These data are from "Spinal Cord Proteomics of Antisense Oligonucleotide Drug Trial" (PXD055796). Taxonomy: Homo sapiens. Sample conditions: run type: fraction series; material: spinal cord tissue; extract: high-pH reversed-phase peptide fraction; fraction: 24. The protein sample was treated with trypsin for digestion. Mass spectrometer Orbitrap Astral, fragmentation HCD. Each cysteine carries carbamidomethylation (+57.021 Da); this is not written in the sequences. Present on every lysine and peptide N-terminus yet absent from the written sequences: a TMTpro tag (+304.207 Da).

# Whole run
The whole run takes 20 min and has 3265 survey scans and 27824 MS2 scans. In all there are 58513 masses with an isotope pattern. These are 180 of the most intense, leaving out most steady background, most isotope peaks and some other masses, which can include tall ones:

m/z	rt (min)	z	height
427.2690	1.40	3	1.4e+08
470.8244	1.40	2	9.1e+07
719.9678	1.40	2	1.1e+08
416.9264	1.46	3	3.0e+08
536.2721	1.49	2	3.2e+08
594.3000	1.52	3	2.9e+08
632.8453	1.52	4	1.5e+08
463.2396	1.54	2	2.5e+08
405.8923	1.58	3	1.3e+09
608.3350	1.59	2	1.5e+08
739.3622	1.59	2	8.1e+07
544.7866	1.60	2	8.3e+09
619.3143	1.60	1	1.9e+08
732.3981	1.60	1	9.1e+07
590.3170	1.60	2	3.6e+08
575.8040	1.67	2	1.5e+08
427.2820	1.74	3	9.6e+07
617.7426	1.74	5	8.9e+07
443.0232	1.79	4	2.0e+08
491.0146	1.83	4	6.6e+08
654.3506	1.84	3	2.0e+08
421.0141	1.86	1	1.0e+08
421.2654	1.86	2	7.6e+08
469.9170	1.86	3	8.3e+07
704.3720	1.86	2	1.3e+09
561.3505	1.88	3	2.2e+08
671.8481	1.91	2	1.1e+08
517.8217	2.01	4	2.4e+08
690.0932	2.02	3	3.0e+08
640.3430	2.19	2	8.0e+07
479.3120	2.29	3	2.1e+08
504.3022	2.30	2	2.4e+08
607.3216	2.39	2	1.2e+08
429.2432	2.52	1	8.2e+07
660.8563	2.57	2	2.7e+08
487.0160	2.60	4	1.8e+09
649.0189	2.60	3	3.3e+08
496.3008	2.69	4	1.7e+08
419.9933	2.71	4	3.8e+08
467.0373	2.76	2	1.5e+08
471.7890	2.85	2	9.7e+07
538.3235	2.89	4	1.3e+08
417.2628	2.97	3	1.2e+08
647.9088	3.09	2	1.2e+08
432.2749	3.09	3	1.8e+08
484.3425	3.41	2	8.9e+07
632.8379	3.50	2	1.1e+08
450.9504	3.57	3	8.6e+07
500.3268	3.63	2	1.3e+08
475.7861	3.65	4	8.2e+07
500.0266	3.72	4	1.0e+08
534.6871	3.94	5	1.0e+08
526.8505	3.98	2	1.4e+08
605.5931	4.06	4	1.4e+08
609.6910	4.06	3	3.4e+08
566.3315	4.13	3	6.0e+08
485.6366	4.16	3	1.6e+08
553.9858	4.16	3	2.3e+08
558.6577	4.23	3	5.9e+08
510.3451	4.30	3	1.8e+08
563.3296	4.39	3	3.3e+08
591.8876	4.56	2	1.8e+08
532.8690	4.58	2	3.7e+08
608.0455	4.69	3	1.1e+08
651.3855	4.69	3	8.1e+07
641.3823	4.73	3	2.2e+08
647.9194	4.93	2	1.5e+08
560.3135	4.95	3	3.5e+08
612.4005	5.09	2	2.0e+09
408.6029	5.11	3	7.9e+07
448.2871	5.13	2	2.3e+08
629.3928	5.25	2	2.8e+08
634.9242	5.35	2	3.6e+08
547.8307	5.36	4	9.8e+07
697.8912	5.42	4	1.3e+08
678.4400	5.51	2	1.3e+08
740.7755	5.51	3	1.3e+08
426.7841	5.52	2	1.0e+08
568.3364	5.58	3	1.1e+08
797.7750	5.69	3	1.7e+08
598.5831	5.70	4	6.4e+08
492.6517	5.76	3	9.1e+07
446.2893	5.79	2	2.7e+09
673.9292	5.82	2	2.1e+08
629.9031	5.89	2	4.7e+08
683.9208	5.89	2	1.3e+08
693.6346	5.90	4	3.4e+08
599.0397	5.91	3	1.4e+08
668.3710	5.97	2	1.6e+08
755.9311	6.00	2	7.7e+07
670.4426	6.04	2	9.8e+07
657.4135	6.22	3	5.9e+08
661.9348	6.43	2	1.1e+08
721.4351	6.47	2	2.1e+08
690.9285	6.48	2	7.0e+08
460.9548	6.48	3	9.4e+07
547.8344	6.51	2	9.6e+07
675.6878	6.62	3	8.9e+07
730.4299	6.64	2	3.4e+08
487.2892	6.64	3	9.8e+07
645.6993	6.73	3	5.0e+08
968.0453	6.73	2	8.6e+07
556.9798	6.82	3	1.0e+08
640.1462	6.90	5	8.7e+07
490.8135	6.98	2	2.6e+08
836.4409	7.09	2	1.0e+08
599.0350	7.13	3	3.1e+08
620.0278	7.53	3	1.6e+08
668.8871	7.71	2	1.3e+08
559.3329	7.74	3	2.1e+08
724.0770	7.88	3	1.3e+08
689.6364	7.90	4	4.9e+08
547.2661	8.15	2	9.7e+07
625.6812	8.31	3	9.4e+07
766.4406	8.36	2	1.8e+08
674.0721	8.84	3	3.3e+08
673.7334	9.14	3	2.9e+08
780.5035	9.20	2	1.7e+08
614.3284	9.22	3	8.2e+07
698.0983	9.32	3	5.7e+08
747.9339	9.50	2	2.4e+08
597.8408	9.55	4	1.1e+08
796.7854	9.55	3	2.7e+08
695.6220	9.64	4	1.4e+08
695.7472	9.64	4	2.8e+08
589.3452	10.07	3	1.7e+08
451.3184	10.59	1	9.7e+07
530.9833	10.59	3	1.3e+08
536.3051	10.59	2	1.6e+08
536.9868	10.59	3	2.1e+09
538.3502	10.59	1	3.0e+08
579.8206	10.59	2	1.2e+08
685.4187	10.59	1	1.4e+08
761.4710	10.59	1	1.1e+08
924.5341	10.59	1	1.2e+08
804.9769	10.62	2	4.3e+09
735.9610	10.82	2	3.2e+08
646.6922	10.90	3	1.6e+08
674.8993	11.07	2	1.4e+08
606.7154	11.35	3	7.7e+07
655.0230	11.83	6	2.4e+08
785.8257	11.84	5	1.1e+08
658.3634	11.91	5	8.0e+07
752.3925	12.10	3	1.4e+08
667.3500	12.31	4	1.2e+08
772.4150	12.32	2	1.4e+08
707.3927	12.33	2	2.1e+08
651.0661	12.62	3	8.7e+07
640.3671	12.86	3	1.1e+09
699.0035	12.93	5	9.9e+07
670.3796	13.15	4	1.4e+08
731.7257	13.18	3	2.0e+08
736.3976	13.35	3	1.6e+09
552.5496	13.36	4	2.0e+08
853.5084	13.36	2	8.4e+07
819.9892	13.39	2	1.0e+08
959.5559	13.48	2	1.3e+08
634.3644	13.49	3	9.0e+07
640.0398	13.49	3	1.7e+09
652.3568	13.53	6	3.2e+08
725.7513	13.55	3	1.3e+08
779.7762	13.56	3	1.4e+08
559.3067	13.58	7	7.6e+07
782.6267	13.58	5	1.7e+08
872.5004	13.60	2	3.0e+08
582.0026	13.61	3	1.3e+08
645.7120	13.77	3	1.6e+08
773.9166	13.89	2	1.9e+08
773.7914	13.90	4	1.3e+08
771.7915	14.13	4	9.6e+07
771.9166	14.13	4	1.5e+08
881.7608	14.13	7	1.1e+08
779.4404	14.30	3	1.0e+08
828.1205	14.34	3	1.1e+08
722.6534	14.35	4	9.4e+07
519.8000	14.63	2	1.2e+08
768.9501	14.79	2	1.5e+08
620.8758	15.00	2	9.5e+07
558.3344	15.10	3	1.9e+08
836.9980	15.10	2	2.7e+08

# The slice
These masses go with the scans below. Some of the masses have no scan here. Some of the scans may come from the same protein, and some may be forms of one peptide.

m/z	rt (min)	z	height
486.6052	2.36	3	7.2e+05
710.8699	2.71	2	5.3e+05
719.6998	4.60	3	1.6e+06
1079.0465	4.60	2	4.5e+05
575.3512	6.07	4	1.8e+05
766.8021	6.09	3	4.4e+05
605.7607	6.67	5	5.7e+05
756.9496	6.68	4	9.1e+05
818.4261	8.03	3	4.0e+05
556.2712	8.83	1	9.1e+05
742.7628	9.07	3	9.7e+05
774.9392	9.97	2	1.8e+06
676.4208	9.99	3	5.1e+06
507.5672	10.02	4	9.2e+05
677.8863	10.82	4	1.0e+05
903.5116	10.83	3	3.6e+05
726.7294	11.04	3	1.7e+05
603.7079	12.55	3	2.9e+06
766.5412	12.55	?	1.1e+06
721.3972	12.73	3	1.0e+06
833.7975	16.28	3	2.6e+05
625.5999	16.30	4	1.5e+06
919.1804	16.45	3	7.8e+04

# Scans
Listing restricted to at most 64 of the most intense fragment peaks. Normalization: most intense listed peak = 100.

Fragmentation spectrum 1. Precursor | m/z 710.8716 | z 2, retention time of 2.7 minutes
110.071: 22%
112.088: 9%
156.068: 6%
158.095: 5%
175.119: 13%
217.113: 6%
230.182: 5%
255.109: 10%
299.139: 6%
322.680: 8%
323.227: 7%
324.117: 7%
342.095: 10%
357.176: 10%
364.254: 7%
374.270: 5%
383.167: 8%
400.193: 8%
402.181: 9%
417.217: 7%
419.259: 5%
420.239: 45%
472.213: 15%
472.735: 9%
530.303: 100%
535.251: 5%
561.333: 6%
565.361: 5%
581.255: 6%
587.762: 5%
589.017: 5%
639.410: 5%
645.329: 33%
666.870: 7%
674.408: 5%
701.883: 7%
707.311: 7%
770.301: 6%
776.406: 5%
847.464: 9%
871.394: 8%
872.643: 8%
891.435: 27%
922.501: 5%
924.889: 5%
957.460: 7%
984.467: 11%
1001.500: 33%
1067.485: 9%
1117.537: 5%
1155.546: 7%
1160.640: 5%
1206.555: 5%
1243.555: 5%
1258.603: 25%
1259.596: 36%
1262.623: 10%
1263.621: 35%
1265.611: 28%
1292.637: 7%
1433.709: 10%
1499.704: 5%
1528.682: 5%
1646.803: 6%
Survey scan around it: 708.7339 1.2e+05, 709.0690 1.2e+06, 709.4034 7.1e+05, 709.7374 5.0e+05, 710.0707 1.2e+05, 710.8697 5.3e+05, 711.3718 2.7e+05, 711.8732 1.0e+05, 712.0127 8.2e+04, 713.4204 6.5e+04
Top hit: DLQDDIQNR (high)
Identified fragments: 530.30 (y4), 420.24 (b1), 1001.50 (y8), 645.33 (y5), 891.44 (b5), 175.12 (y1), 984.47 (y8-NH3), 357.18 (internal LQD), 112.09 (R-NH3 immonium), 400.19 (y3-NH3), 871.39 (y7-NH3), 417.22 (y3), 776.41 (b4), 158.10 (y1-NH3)

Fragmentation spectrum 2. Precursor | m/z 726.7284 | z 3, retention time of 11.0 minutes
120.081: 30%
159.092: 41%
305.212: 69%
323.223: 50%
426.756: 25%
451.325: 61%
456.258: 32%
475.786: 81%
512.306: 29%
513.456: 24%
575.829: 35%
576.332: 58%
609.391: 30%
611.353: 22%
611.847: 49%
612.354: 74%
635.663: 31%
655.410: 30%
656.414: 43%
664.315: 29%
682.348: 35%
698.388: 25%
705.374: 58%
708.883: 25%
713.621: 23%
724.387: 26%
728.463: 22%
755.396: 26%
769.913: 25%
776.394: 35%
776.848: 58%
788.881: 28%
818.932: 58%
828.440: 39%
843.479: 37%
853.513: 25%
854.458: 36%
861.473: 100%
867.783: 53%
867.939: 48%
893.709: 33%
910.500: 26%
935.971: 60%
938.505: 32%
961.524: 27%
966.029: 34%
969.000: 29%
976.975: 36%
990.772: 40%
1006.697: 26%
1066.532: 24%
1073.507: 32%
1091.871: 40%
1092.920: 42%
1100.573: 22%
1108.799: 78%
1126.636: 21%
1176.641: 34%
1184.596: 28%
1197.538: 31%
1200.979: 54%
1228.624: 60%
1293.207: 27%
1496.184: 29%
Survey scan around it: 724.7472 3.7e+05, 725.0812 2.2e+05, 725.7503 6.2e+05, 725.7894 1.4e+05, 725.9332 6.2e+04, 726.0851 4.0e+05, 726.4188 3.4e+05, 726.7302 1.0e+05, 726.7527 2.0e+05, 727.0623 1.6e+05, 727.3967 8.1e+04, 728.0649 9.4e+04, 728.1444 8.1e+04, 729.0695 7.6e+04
Top hit: SFDTVIM(+15.99)NPPFGTK (fairly high)
Identified fragments: 475.79 (y6^2+), 451.33 (y1), 1228.62 (b8), 854.46 (b5), 609.39 (y3), 120.08 (F immonium), 755.40 (b4), 853.51 (y5)

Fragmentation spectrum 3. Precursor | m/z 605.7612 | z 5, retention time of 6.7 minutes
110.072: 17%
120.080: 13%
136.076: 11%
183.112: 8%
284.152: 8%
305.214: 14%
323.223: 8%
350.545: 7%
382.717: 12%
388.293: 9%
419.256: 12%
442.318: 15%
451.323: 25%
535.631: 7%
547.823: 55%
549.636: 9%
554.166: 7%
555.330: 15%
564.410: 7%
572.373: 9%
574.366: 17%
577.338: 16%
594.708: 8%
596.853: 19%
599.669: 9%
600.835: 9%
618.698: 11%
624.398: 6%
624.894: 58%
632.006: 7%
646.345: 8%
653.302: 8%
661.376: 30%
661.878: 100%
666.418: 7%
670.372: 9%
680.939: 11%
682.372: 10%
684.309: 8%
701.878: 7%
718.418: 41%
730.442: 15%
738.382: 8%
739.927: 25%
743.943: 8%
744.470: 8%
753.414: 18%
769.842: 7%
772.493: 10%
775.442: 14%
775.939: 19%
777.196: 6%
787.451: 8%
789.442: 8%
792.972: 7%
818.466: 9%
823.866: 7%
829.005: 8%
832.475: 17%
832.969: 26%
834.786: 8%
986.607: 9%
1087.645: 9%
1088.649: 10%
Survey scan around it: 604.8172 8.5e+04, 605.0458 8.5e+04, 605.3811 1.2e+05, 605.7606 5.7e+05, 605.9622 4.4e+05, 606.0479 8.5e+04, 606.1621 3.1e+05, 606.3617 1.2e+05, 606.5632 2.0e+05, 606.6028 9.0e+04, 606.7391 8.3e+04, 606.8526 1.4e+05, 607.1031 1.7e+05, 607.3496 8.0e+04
Top hit: NKQDLDINNITTYKK (high)
Identified fragments: 661.88 (b6^2+), 624.89 (y5^2+), 547.82 (b4^2+), 718.42 (b7^2+), 832.97 (b9^2+ M+1), 451.32 (y1), 775.94 (b8^2+ M+1), 832.48 (b9^2+), 574.37 (y4^2+), 442.32 (y2^2+), 305.21 (whole tag), 775.44 (b8^2+), 419.26 (b1), 136.08 (Y immonium)

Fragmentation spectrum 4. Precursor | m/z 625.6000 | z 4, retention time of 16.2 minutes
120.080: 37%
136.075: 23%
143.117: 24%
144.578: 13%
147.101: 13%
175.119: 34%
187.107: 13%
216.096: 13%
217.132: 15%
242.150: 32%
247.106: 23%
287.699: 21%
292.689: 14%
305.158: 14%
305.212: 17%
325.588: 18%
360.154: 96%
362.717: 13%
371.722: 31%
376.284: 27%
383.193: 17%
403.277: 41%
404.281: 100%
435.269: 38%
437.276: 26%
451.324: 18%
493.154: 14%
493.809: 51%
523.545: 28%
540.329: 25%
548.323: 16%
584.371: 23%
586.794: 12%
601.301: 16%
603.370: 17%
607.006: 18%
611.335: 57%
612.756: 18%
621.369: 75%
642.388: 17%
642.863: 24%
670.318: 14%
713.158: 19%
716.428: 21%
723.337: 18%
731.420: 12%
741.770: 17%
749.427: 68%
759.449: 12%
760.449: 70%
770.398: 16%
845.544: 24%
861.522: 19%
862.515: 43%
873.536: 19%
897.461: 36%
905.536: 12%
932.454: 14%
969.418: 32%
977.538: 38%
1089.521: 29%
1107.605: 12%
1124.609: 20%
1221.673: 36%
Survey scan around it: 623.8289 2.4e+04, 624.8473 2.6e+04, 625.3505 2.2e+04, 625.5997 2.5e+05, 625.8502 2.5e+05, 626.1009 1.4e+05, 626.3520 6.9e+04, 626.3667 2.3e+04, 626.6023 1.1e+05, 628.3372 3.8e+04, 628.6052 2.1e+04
Top hit: VPTTGIIEYPFDLQSVIFR (high)
Identified fragments: 404.28 (b1), 360.15 (internal PFD), 621.37 (y5), 760.45 (b5), 749.43 (y6), 611.34 (y10^2+), 862.52 (y7), 435.27 (y3), 977.54 (y8), 120.08 (F immonium), 1221.67 (y10), 175.12 (y1), 242.15 (internal LQ), 376.28 (a1), 845.54 (a6), 136.08 (Y immonium), 584.37 (b3-H2O), 1124.61 (y9), 873.54 (b6), 305.21 (whole tag), 603.37 (y5-H2O), 601.30 (internal PFDLQ), 305.16 (y2-NH3), 187.11 (internal SV), 216.10 (internal QS), 731.42 (y6-H2O)

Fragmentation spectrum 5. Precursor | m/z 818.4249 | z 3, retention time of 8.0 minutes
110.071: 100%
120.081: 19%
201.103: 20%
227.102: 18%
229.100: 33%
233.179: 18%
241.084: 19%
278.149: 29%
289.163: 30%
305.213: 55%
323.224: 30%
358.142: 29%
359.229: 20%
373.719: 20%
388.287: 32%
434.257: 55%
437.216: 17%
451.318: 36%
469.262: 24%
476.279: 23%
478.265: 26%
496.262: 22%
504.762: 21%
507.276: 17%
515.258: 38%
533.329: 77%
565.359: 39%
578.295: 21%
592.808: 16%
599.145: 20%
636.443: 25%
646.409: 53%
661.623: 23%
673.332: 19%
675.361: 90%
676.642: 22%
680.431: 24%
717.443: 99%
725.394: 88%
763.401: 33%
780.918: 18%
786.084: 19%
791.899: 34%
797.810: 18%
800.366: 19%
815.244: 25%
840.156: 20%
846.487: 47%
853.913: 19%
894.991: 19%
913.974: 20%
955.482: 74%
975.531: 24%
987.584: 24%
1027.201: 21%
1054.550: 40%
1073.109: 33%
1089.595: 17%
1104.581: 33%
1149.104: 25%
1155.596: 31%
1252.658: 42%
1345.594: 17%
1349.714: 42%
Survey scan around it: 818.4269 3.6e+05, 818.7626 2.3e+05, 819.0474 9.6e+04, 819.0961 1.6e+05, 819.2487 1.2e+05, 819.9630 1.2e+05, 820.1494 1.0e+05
Top hit: EVIAEEEPPTVTEPLPENR (high)
Identified fragments: 717.44 (b4), 675.36 (y12^2+), 725.39 (y6), 533.33 (b2), 955.48 (y8), 305.21 (whole tag), 434.26 (b1), 646.41 (b3), 846.49 (b5), 1252.66 (y11), 1349.71 (y12), 1054.55 (y9), 515.26 (y4), 1104.58 (b7), 1155.60 (y10), 289.16 (y2), 975.53 (b6), 578.30 (y10^2+), 227.10 (internal EP)

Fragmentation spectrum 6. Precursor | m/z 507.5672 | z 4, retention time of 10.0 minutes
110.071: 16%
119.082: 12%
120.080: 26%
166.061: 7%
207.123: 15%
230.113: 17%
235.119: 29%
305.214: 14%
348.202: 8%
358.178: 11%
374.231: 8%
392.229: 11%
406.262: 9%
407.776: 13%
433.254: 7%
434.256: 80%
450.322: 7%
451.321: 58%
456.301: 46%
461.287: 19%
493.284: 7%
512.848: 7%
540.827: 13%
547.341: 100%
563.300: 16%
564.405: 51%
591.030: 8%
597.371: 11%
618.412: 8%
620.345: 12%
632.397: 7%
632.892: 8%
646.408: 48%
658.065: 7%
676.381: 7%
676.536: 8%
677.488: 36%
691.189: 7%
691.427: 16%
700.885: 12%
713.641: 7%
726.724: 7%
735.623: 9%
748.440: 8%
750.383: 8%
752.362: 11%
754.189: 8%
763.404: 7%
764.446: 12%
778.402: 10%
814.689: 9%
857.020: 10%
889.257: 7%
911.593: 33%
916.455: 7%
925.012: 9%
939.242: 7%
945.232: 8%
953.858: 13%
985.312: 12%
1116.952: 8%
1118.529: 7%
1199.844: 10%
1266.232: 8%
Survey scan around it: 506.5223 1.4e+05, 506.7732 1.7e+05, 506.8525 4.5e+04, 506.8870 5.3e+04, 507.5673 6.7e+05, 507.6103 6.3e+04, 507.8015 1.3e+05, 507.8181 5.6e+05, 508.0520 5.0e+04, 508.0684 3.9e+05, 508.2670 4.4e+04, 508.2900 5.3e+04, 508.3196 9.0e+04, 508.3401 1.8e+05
Top hit: ELVTQQLPHLLK (high)
Identified fragments: 547.34 (b2), 434.26 (b1), 451.32 (y1), 564.41 (y2), 646.41 (b3), 456.30 (y5^2+), 677.49 (y3), 911.59 (y5), 235.12 (internal PH), 461.29 (y9^3+), 230.11 (internal TQ), 691.43 (y9^2+), 110.07 (H immonium), 207.12 (internal PH-CO), 305.21 (whole tag), 407.78 (y4^2+), 406.26 (a1), 618.41 (a3), 348.20 (internal LPH), 512.85 (y6^2+)

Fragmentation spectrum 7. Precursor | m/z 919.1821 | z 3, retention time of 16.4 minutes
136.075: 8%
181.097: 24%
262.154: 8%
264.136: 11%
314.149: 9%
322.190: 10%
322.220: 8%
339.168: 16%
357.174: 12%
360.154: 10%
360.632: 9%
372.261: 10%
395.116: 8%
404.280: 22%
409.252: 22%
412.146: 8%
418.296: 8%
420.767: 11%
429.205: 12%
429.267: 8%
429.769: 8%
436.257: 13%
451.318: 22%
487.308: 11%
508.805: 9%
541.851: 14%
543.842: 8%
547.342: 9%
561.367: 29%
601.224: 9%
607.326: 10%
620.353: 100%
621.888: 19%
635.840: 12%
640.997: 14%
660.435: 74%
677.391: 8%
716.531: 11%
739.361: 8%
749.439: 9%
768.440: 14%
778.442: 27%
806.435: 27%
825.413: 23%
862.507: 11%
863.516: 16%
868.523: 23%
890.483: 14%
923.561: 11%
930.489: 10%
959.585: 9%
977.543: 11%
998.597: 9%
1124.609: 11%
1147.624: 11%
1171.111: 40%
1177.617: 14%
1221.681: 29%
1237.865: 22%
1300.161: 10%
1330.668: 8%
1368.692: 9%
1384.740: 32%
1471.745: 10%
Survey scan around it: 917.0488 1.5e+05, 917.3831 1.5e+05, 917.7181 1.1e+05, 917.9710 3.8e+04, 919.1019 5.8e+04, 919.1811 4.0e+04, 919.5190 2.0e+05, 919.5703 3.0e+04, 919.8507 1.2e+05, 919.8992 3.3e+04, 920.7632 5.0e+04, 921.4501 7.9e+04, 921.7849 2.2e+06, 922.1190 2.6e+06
Compared with scan 4, the neutral mass is about 256.15 Da heavier. Shared peaks include that scan's b1, y6, y7, y8, y9 and y10.
Top hit: VR(+0.98)VPTTGIIEYPFDLQSVIFR (fairly high)
Identified fragments: 660.44 (b3), 1384.74 (y11), 1221.68 (y10), 561.37 (b2), 404.28 (b1), 621.89 (b9^2+), 890.48 (y15-NH3^2+), 357.17 (internal DLQ), 977.54 (y8), 1124.61 (y9), 862.51 (y7), 420.77 (b5-H2O^2+), 322.19 (y2), 360.15 (internal PFD), 508.81 (b7^2+), 749.44 (y6), 998.60 (b7-H2O), 959.59 (b6), 429.77 (b5^2+), 136.08 (Y immonium)

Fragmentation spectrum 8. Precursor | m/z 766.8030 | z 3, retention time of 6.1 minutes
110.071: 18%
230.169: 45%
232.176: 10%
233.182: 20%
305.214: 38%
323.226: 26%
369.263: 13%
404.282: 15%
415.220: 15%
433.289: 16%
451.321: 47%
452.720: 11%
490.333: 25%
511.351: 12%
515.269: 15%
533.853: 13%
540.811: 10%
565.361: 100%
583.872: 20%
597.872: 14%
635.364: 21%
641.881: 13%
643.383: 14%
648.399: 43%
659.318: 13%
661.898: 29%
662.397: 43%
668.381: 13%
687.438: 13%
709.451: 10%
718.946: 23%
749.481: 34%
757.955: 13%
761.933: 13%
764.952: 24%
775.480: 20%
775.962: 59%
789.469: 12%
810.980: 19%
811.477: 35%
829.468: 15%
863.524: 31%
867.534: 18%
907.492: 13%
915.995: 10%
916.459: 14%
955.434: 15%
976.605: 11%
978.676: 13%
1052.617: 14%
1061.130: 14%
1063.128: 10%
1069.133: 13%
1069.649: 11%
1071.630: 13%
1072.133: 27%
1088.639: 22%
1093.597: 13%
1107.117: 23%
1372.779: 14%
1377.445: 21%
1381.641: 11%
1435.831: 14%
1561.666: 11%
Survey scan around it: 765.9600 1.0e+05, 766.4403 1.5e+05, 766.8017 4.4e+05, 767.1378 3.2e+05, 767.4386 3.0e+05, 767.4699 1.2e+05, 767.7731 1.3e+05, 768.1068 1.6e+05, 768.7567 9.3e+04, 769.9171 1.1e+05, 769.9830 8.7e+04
Top hit: KQISEQLNALNK (high)
Identified fragments: 565.36 (y2), 451.32 (y1), 662.40 (b6^2+ M+1), 305.21 (whole tag), 811.48 (b9^2+ M+1), 749.48 (y4), 863.52 (y5), 661.90 (b6^2+), 810.98 (b9^2+), 867.53 (b10^2+), 433.29 (b2^2+), 597.87 (b5^2+), 978.68 (b3), 369.26 (b1^2+), 976.61 (y6)

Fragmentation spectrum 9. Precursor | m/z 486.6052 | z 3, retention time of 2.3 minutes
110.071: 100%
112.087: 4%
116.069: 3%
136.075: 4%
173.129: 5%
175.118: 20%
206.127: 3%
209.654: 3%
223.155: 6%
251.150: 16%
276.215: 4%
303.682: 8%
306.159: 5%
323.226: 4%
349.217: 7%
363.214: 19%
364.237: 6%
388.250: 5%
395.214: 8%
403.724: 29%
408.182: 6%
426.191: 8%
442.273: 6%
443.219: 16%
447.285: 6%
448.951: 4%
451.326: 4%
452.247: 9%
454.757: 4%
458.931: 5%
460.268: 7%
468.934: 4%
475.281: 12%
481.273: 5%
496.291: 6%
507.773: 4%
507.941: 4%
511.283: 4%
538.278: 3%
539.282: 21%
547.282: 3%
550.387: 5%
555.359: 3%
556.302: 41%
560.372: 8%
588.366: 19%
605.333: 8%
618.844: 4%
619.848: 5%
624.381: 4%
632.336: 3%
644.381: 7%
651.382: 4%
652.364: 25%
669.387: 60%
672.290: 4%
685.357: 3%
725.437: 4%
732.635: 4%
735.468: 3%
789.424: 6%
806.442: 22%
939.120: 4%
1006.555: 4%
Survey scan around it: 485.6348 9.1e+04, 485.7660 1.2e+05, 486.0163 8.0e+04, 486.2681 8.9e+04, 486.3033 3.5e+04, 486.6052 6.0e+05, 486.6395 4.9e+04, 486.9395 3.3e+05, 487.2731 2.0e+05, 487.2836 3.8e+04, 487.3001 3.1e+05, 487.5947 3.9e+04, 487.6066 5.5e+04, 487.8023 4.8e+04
Top hit: M(+15.99)SIHLIHMR (high)
Identified fragments: 110.07 (H immonium), 669.39 (y5), 556.30 (y4), 403.72 (y6^2+), 652.36 (b3), 806.44 (y6), 539.28 (b2), 175.12 (y1), 588.37 (b3-CH4SO), 443.22 (y3), 251.15 (internal IH), 475.28 (b2-CH4SO), 452.25 (b1), 395.21 (b4^2+), 426.19 (y3-NH3), 460.27 (y7^2+), 789.42 (b4), 223.16 (internal IH-CO), 306.16 (y2), 112.09 (R-NH3 immonium), 1006.56 (y8), 511.28 (a2)

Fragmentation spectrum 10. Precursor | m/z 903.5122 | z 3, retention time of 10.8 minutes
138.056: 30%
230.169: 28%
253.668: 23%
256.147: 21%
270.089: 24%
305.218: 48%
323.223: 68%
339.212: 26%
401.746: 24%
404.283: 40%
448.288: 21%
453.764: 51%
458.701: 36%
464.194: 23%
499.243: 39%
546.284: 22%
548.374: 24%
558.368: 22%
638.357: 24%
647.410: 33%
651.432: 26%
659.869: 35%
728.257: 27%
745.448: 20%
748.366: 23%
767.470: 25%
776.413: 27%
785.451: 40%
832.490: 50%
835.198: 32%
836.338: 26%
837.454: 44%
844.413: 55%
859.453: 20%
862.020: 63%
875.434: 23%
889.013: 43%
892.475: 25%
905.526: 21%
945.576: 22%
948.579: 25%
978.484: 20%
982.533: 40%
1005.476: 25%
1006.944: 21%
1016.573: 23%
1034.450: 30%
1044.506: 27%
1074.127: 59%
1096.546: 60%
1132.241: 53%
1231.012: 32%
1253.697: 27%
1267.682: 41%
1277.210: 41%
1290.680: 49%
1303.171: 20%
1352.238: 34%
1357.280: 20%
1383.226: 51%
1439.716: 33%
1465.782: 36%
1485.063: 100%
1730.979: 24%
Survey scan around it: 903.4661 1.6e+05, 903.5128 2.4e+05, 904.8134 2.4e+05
Top hit: VNNLSLCLTLKPEENLSR (fairly high)
Identified fragments: 844.41 (y7), 832.49 (b5), 982.53 (y14^2+), 404.28 (b1), 945.58 (b6), 745.45 (b4)

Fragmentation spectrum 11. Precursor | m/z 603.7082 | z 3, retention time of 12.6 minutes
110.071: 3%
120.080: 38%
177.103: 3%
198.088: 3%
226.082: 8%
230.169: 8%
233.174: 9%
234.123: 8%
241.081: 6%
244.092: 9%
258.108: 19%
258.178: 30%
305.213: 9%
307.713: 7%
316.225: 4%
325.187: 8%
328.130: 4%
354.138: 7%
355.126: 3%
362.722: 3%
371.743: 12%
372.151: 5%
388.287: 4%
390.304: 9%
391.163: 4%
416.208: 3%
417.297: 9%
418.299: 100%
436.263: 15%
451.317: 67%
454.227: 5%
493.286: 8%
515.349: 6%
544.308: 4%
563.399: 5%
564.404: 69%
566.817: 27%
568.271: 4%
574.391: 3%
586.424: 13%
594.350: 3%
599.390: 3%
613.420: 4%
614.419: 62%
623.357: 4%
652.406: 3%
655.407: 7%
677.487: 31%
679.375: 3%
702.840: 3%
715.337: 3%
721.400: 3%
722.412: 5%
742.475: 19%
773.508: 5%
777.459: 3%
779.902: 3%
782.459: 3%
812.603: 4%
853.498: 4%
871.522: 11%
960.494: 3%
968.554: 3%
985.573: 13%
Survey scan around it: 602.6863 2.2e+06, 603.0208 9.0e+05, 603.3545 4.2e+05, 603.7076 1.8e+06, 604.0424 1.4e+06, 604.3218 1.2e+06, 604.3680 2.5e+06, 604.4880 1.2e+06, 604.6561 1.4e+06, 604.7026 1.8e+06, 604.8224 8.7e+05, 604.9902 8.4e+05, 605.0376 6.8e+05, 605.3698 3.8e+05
Top hit: LPVQENFLLK (high)
Identified fragments: 418.30 (b1), 564.40 (y2), 451.32 (y1), 614.42 (b3), 120.08 (F immonium), 677.49 (y3), 742.48 (b4), 258.11 (internal QE), 586.42 (a3), 985.57 (b6), 871.52 (b5), 305.21 (whole tag), 390.30 (a1), 244.09 (internal EN), 325.19 (internal PVQ), 226.08 (internal EN-H2O), 354.14 (internal QEN-H2O), 515.35 (b2), 454.23 (internal PVQE), 372.15 (internal QEN), 391.16 (internal ENF), 853.50 (b5-H2O), 568.27 (internal PVQEN), 715.34 (internal PVQENF)

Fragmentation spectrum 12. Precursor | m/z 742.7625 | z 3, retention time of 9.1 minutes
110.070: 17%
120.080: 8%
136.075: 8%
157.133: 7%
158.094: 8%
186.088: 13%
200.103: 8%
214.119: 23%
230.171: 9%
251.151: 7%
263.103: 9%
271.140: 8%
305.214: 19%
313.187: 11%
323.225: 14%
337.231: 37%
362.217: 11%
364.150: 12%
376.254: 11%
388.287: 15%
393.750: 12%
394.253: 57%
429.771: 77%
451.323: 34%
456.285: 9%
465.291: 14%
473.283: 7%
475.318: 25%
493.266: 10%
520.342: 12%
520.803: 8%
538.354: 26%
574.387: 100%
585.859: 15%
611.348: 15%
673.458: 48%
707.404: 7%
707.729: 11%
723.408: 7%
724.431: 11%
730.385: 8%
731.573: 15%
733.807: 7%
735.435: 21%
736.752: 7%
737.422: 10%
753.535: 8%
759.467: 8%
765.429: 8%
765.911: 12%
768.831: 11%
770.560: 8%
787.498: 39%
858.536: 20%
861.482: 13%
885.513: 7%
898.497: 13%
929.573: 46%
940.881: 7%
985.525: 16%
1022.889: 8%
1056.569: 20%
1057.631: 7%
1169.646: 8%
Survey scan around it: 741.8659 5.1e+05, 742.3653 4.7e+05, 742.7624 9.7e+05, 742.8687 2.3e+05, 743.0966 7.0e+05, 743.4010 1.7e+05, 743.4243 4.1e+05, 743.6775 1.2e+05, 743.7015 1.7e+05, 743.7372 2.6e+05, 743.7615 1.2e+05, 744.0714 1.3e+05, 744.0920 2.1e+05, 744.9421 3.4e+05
Top hit: AVVVNAAQLASYS(-18.01)QSK (low); else AVVVNAAQLASYSQS(-18.01)K (very low)
Same sequence; the site is what is uncertain.
Identified fragments, taking the likeliest candidate: 574.39 (b3), 673.46 (b4), 929.57 (b7), 787.50 (b5), 451.32 (y1), 538.35 (y2), 475.32 (b2), 214.12 (internal VN), 735.44 (y4), 1056.57 (y7), 858.54 (b6), 305.21 (whole tag), 985.53 (y6), 186.09 (internal NA), 898.50 (y5), 520.34 (y2-H2O), 313.19 (internal VVN), 376.25 (b1), 493.27 (y6^2+), 136.08 (Y immonium), 271.14 (internal AAQ), 200.10 (internal AQ), 1169.65 (y8), 158.09 (internal NA-CO), 1057.63 (b8), 736.75 (parent-H2O^3+)

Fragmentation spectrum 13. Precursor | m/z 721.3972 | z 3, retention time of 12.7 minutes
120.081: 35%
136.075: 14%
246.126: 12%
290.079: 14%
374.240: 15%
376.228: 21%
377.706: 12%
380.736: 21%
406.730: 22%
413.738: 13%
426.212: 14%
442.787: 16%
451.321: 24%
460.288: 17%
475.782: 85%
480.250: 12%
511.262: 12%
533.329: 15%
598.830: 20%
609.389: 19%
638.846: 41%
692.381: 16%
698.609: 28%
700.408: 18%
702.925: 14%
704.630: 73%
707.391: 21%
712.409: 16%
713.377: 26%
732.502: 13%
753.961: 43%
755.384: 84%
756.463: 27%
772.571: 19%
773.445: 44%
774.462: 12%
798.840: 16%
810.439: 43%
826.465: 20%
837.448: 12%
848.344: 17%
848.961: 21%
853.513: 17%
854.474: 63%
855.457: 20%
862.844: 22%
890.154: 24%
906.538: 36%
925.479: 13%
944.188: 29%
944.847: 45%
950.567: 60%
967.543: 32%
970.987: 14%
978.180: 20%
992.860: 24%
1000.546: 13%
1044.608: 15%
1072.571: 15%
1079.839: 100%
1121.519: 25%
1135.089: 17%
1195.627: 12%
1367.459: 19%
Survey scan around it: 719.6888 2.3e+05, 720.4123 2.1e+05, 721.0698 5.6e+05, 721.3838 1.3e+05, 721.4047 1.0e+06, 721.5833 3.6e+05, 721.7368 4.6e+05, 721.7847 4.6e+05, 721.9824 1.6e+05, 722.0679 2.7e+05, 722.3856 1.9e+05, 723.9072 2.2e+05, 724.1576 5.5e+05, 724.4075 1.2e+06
Compared with scan 2, the neutral mass is about 15.99 Da lighter. Recurring here: that scan's b4, b5, y1, y3, y5 and y6^2+.
Top hit: SFDTVIMNPPFGTK (high)
Identified fragments: 475.78 (y6^2+), 755.38 (b4), 854.47 (b5), 950.57 (y6), 120.08 (F immonium), 967.54 (b6), 756.46 (y4), 451.32 (y1), 826.47 (a5), 609.39 (y3), 853.51 (y5), 1195.63 (y8)

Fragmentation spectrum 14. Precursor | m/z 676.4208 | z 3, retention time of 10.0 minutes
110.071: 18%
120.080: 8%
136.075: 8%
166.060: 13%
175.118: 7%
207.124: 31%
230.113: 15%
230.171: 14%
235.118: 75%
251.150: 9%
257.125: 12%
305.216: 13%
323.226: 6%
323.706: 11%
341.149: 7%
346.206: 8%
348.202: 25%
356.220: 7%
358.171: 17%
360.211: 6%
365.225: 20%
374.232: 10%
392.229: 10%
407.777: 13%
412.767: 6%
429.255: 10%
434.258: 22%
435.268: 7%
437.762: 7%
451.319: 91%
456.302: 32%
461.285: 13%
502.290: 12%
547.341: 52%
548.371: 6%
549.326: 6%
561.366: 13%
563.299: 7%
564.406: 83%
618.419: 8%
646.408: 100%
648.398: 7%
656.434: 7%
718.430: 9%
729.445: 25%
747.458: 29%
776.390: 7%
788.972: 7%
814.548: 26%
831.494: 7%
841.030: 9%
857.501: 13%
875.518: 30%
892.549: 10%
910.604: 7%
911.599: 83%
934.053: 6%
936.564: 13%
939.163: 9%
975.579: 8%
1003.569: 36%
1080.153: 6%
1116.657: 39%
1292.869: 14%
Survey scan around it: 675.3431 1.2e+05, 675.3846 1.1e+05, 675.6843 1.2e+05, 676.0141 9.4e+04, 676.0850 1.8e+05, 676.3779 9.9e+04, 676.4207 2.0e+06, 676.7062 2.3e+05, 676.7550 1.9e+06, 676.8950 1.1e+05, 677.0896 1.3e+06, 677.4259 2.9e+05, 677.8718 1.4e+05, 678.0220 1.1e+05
The same neutral mass as scan 6, in a different charge state and at about the same time. Shared peaks include that scan's b2, b3, y1, y2, y4^2+, y5, y5^2+ and y9^3+.
Top hit: ELVTQQLPHLLK (high)
Identified fragments: 646.41 (b3), 451.32 (y1), 564.41 (y2), 911.60 (y5), 235.12 (internal PH), 547.34 (b2), 1116.66 (b7), 1003.57 (b6), 456.30 (y5^2+), 207.12 (internal PH-CO), 875.52 (b5), 747.46 (b4), 814.55 (y4), 348.20 (internal LPH), 729.45 (b4-H2O), 434.26 (b1), 110.07 (H immonium), 358.17 (internal TQQ), 230.11 (internal TQ), 305.22 (whole tag), 857.50 (b5-H2O), 407.78 (y4^2+), 461.29 (y9^3+), 257.13 (internal QQ), 251.15 (internal HL), 618.42 (a3), 975.58 (a6), 788.97 (b11^2+)

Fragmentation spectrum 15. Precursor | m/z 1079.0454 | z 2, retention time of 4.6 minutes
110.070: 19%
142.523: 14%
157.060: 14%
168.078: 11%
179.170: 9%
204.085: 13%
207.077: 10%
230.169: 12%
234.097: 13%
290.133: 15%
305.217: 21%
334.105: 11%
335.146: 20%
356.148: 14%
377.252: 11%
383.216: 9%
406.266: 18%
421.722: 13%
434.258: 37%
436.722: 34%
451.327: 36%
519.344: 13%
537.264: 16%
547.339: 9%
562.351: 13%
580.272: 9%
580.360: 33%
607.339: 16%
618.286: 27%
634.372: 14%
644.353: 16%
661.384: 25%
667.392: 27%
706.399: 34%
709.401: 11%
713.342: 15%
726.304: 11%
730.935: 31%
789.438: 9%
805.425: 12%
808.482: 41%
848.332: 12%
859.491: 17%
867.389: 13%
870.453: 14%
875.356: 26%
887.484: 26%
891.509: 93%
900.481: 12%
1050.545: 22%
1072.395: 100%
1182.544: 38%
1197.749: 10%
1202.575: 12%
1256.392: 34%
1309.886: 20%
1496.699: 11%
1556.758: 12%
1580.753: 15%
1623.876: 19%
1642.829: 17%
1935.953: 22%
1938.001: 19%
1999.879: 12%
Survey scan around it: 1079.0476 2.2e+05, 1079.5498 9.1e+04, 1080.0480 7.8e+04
Top hit: ELNPEEGEM(+15.99)VEEK (high)
Identified fragments: 891.51 (y5-CH4SO), 808.48 (y4), 434.26 (b1), 451.33 (y1), 580.36 (y2), 887.48 (b5), 661.38 (b3), 406.27 (a1), 644.35 (b3-NH3), 870.45 (b5-NH3), 519.34 (a2), 562.35 (y2-H2O), 1202.58 (b8), 709.40 (y3), 1496.70 (y10), 334.11 (internal GEM(+15.99)), 547.34 (b2)

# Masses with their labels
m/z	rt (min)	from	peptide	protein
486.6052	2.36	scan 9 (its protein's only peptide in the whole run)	M(+15.99)SIHLIHMR	HIGD1A (or a close relative) (rests on one peptide)
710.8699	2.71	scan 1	DLQDDIQNR	MACF1
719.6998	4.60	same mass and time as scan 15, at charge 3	ELNPEEGEM(+15.99)VEEK	MACF1
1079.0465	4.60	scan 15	ELNPEEGEM(+15.99)VEEK	MACF1
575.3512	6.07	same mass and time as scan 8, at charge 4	KQISEQLNALNK	MACF1
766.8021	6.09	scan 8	KQISEQLNALNK	MACF1
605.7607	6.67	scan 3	NKQDLDINNITTYKK	CALB1
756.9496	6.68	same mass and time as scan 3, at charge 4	NKQDLDINNITTYKK	CALB1
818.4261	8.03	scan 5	EVIAEEEPPTVTEPLPENR	AKAP12
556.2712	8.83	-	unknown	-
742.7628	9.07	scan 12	AVVVNAAQLASYS(-18.01)QSK (site uncertain)	SLC25A11
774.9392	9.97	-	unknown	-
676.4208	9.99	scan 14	ELVTQQLPHLLK	S100A13
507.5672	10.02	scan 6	ELVTQQLPHLLK	S100A13
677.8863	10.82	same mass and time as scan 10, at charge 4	VNNLSLCLTLKPEENLSR	MACF1
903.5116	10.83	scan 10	VNNLSLCLTLKPEENLSR	MACF1
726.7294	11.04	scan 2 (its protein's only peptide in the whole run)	SFDTVIM(+15.99)NPPFGTK	METTL5 (rests on one peptide)
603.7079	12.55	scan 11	LPVQENFLLK	CALB1 (or a close relative)
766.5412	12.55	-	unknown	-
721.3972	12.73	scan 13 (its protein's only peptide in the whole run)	SFDTVIMNPPFGTK	METTL5 (rests on one peptide)
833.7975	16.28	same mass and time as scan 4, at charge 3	VPTTGIIEYPFDLQSVIFR	GNAQ
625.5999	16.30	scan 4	VPTTGIIEYPFDLQSVIFR	GNAQ
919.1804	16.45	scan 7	VR(+0.98)VPTTGIIEYPFDLQSVIFR	GNAQ

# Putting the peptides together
- Scans 1, 8, 10 and 15: 4 peptides of Microtubule-actin cross-linking factor 1, isoforms 1/2/3/4/5 (MACF1, Q9UPN3). These scans cover residues 1505-1516, 3079-3096, 3661-3669 and 5849-5861 of its 7388 residues.
- Scans 3 and 11: 2 peptides of Calbindin (CALB1, P05937). These scans cover residues 171-180 and 222-236 of its 261 residues. 1 of the peptides could also come from a close relative.
- Scans 4 and 7: 2 peptides of Guanine nucleotide-binding protein G(q) subunit alpha (GNAQ, P50148). These scans cover residues 182-202 of its 359 residues.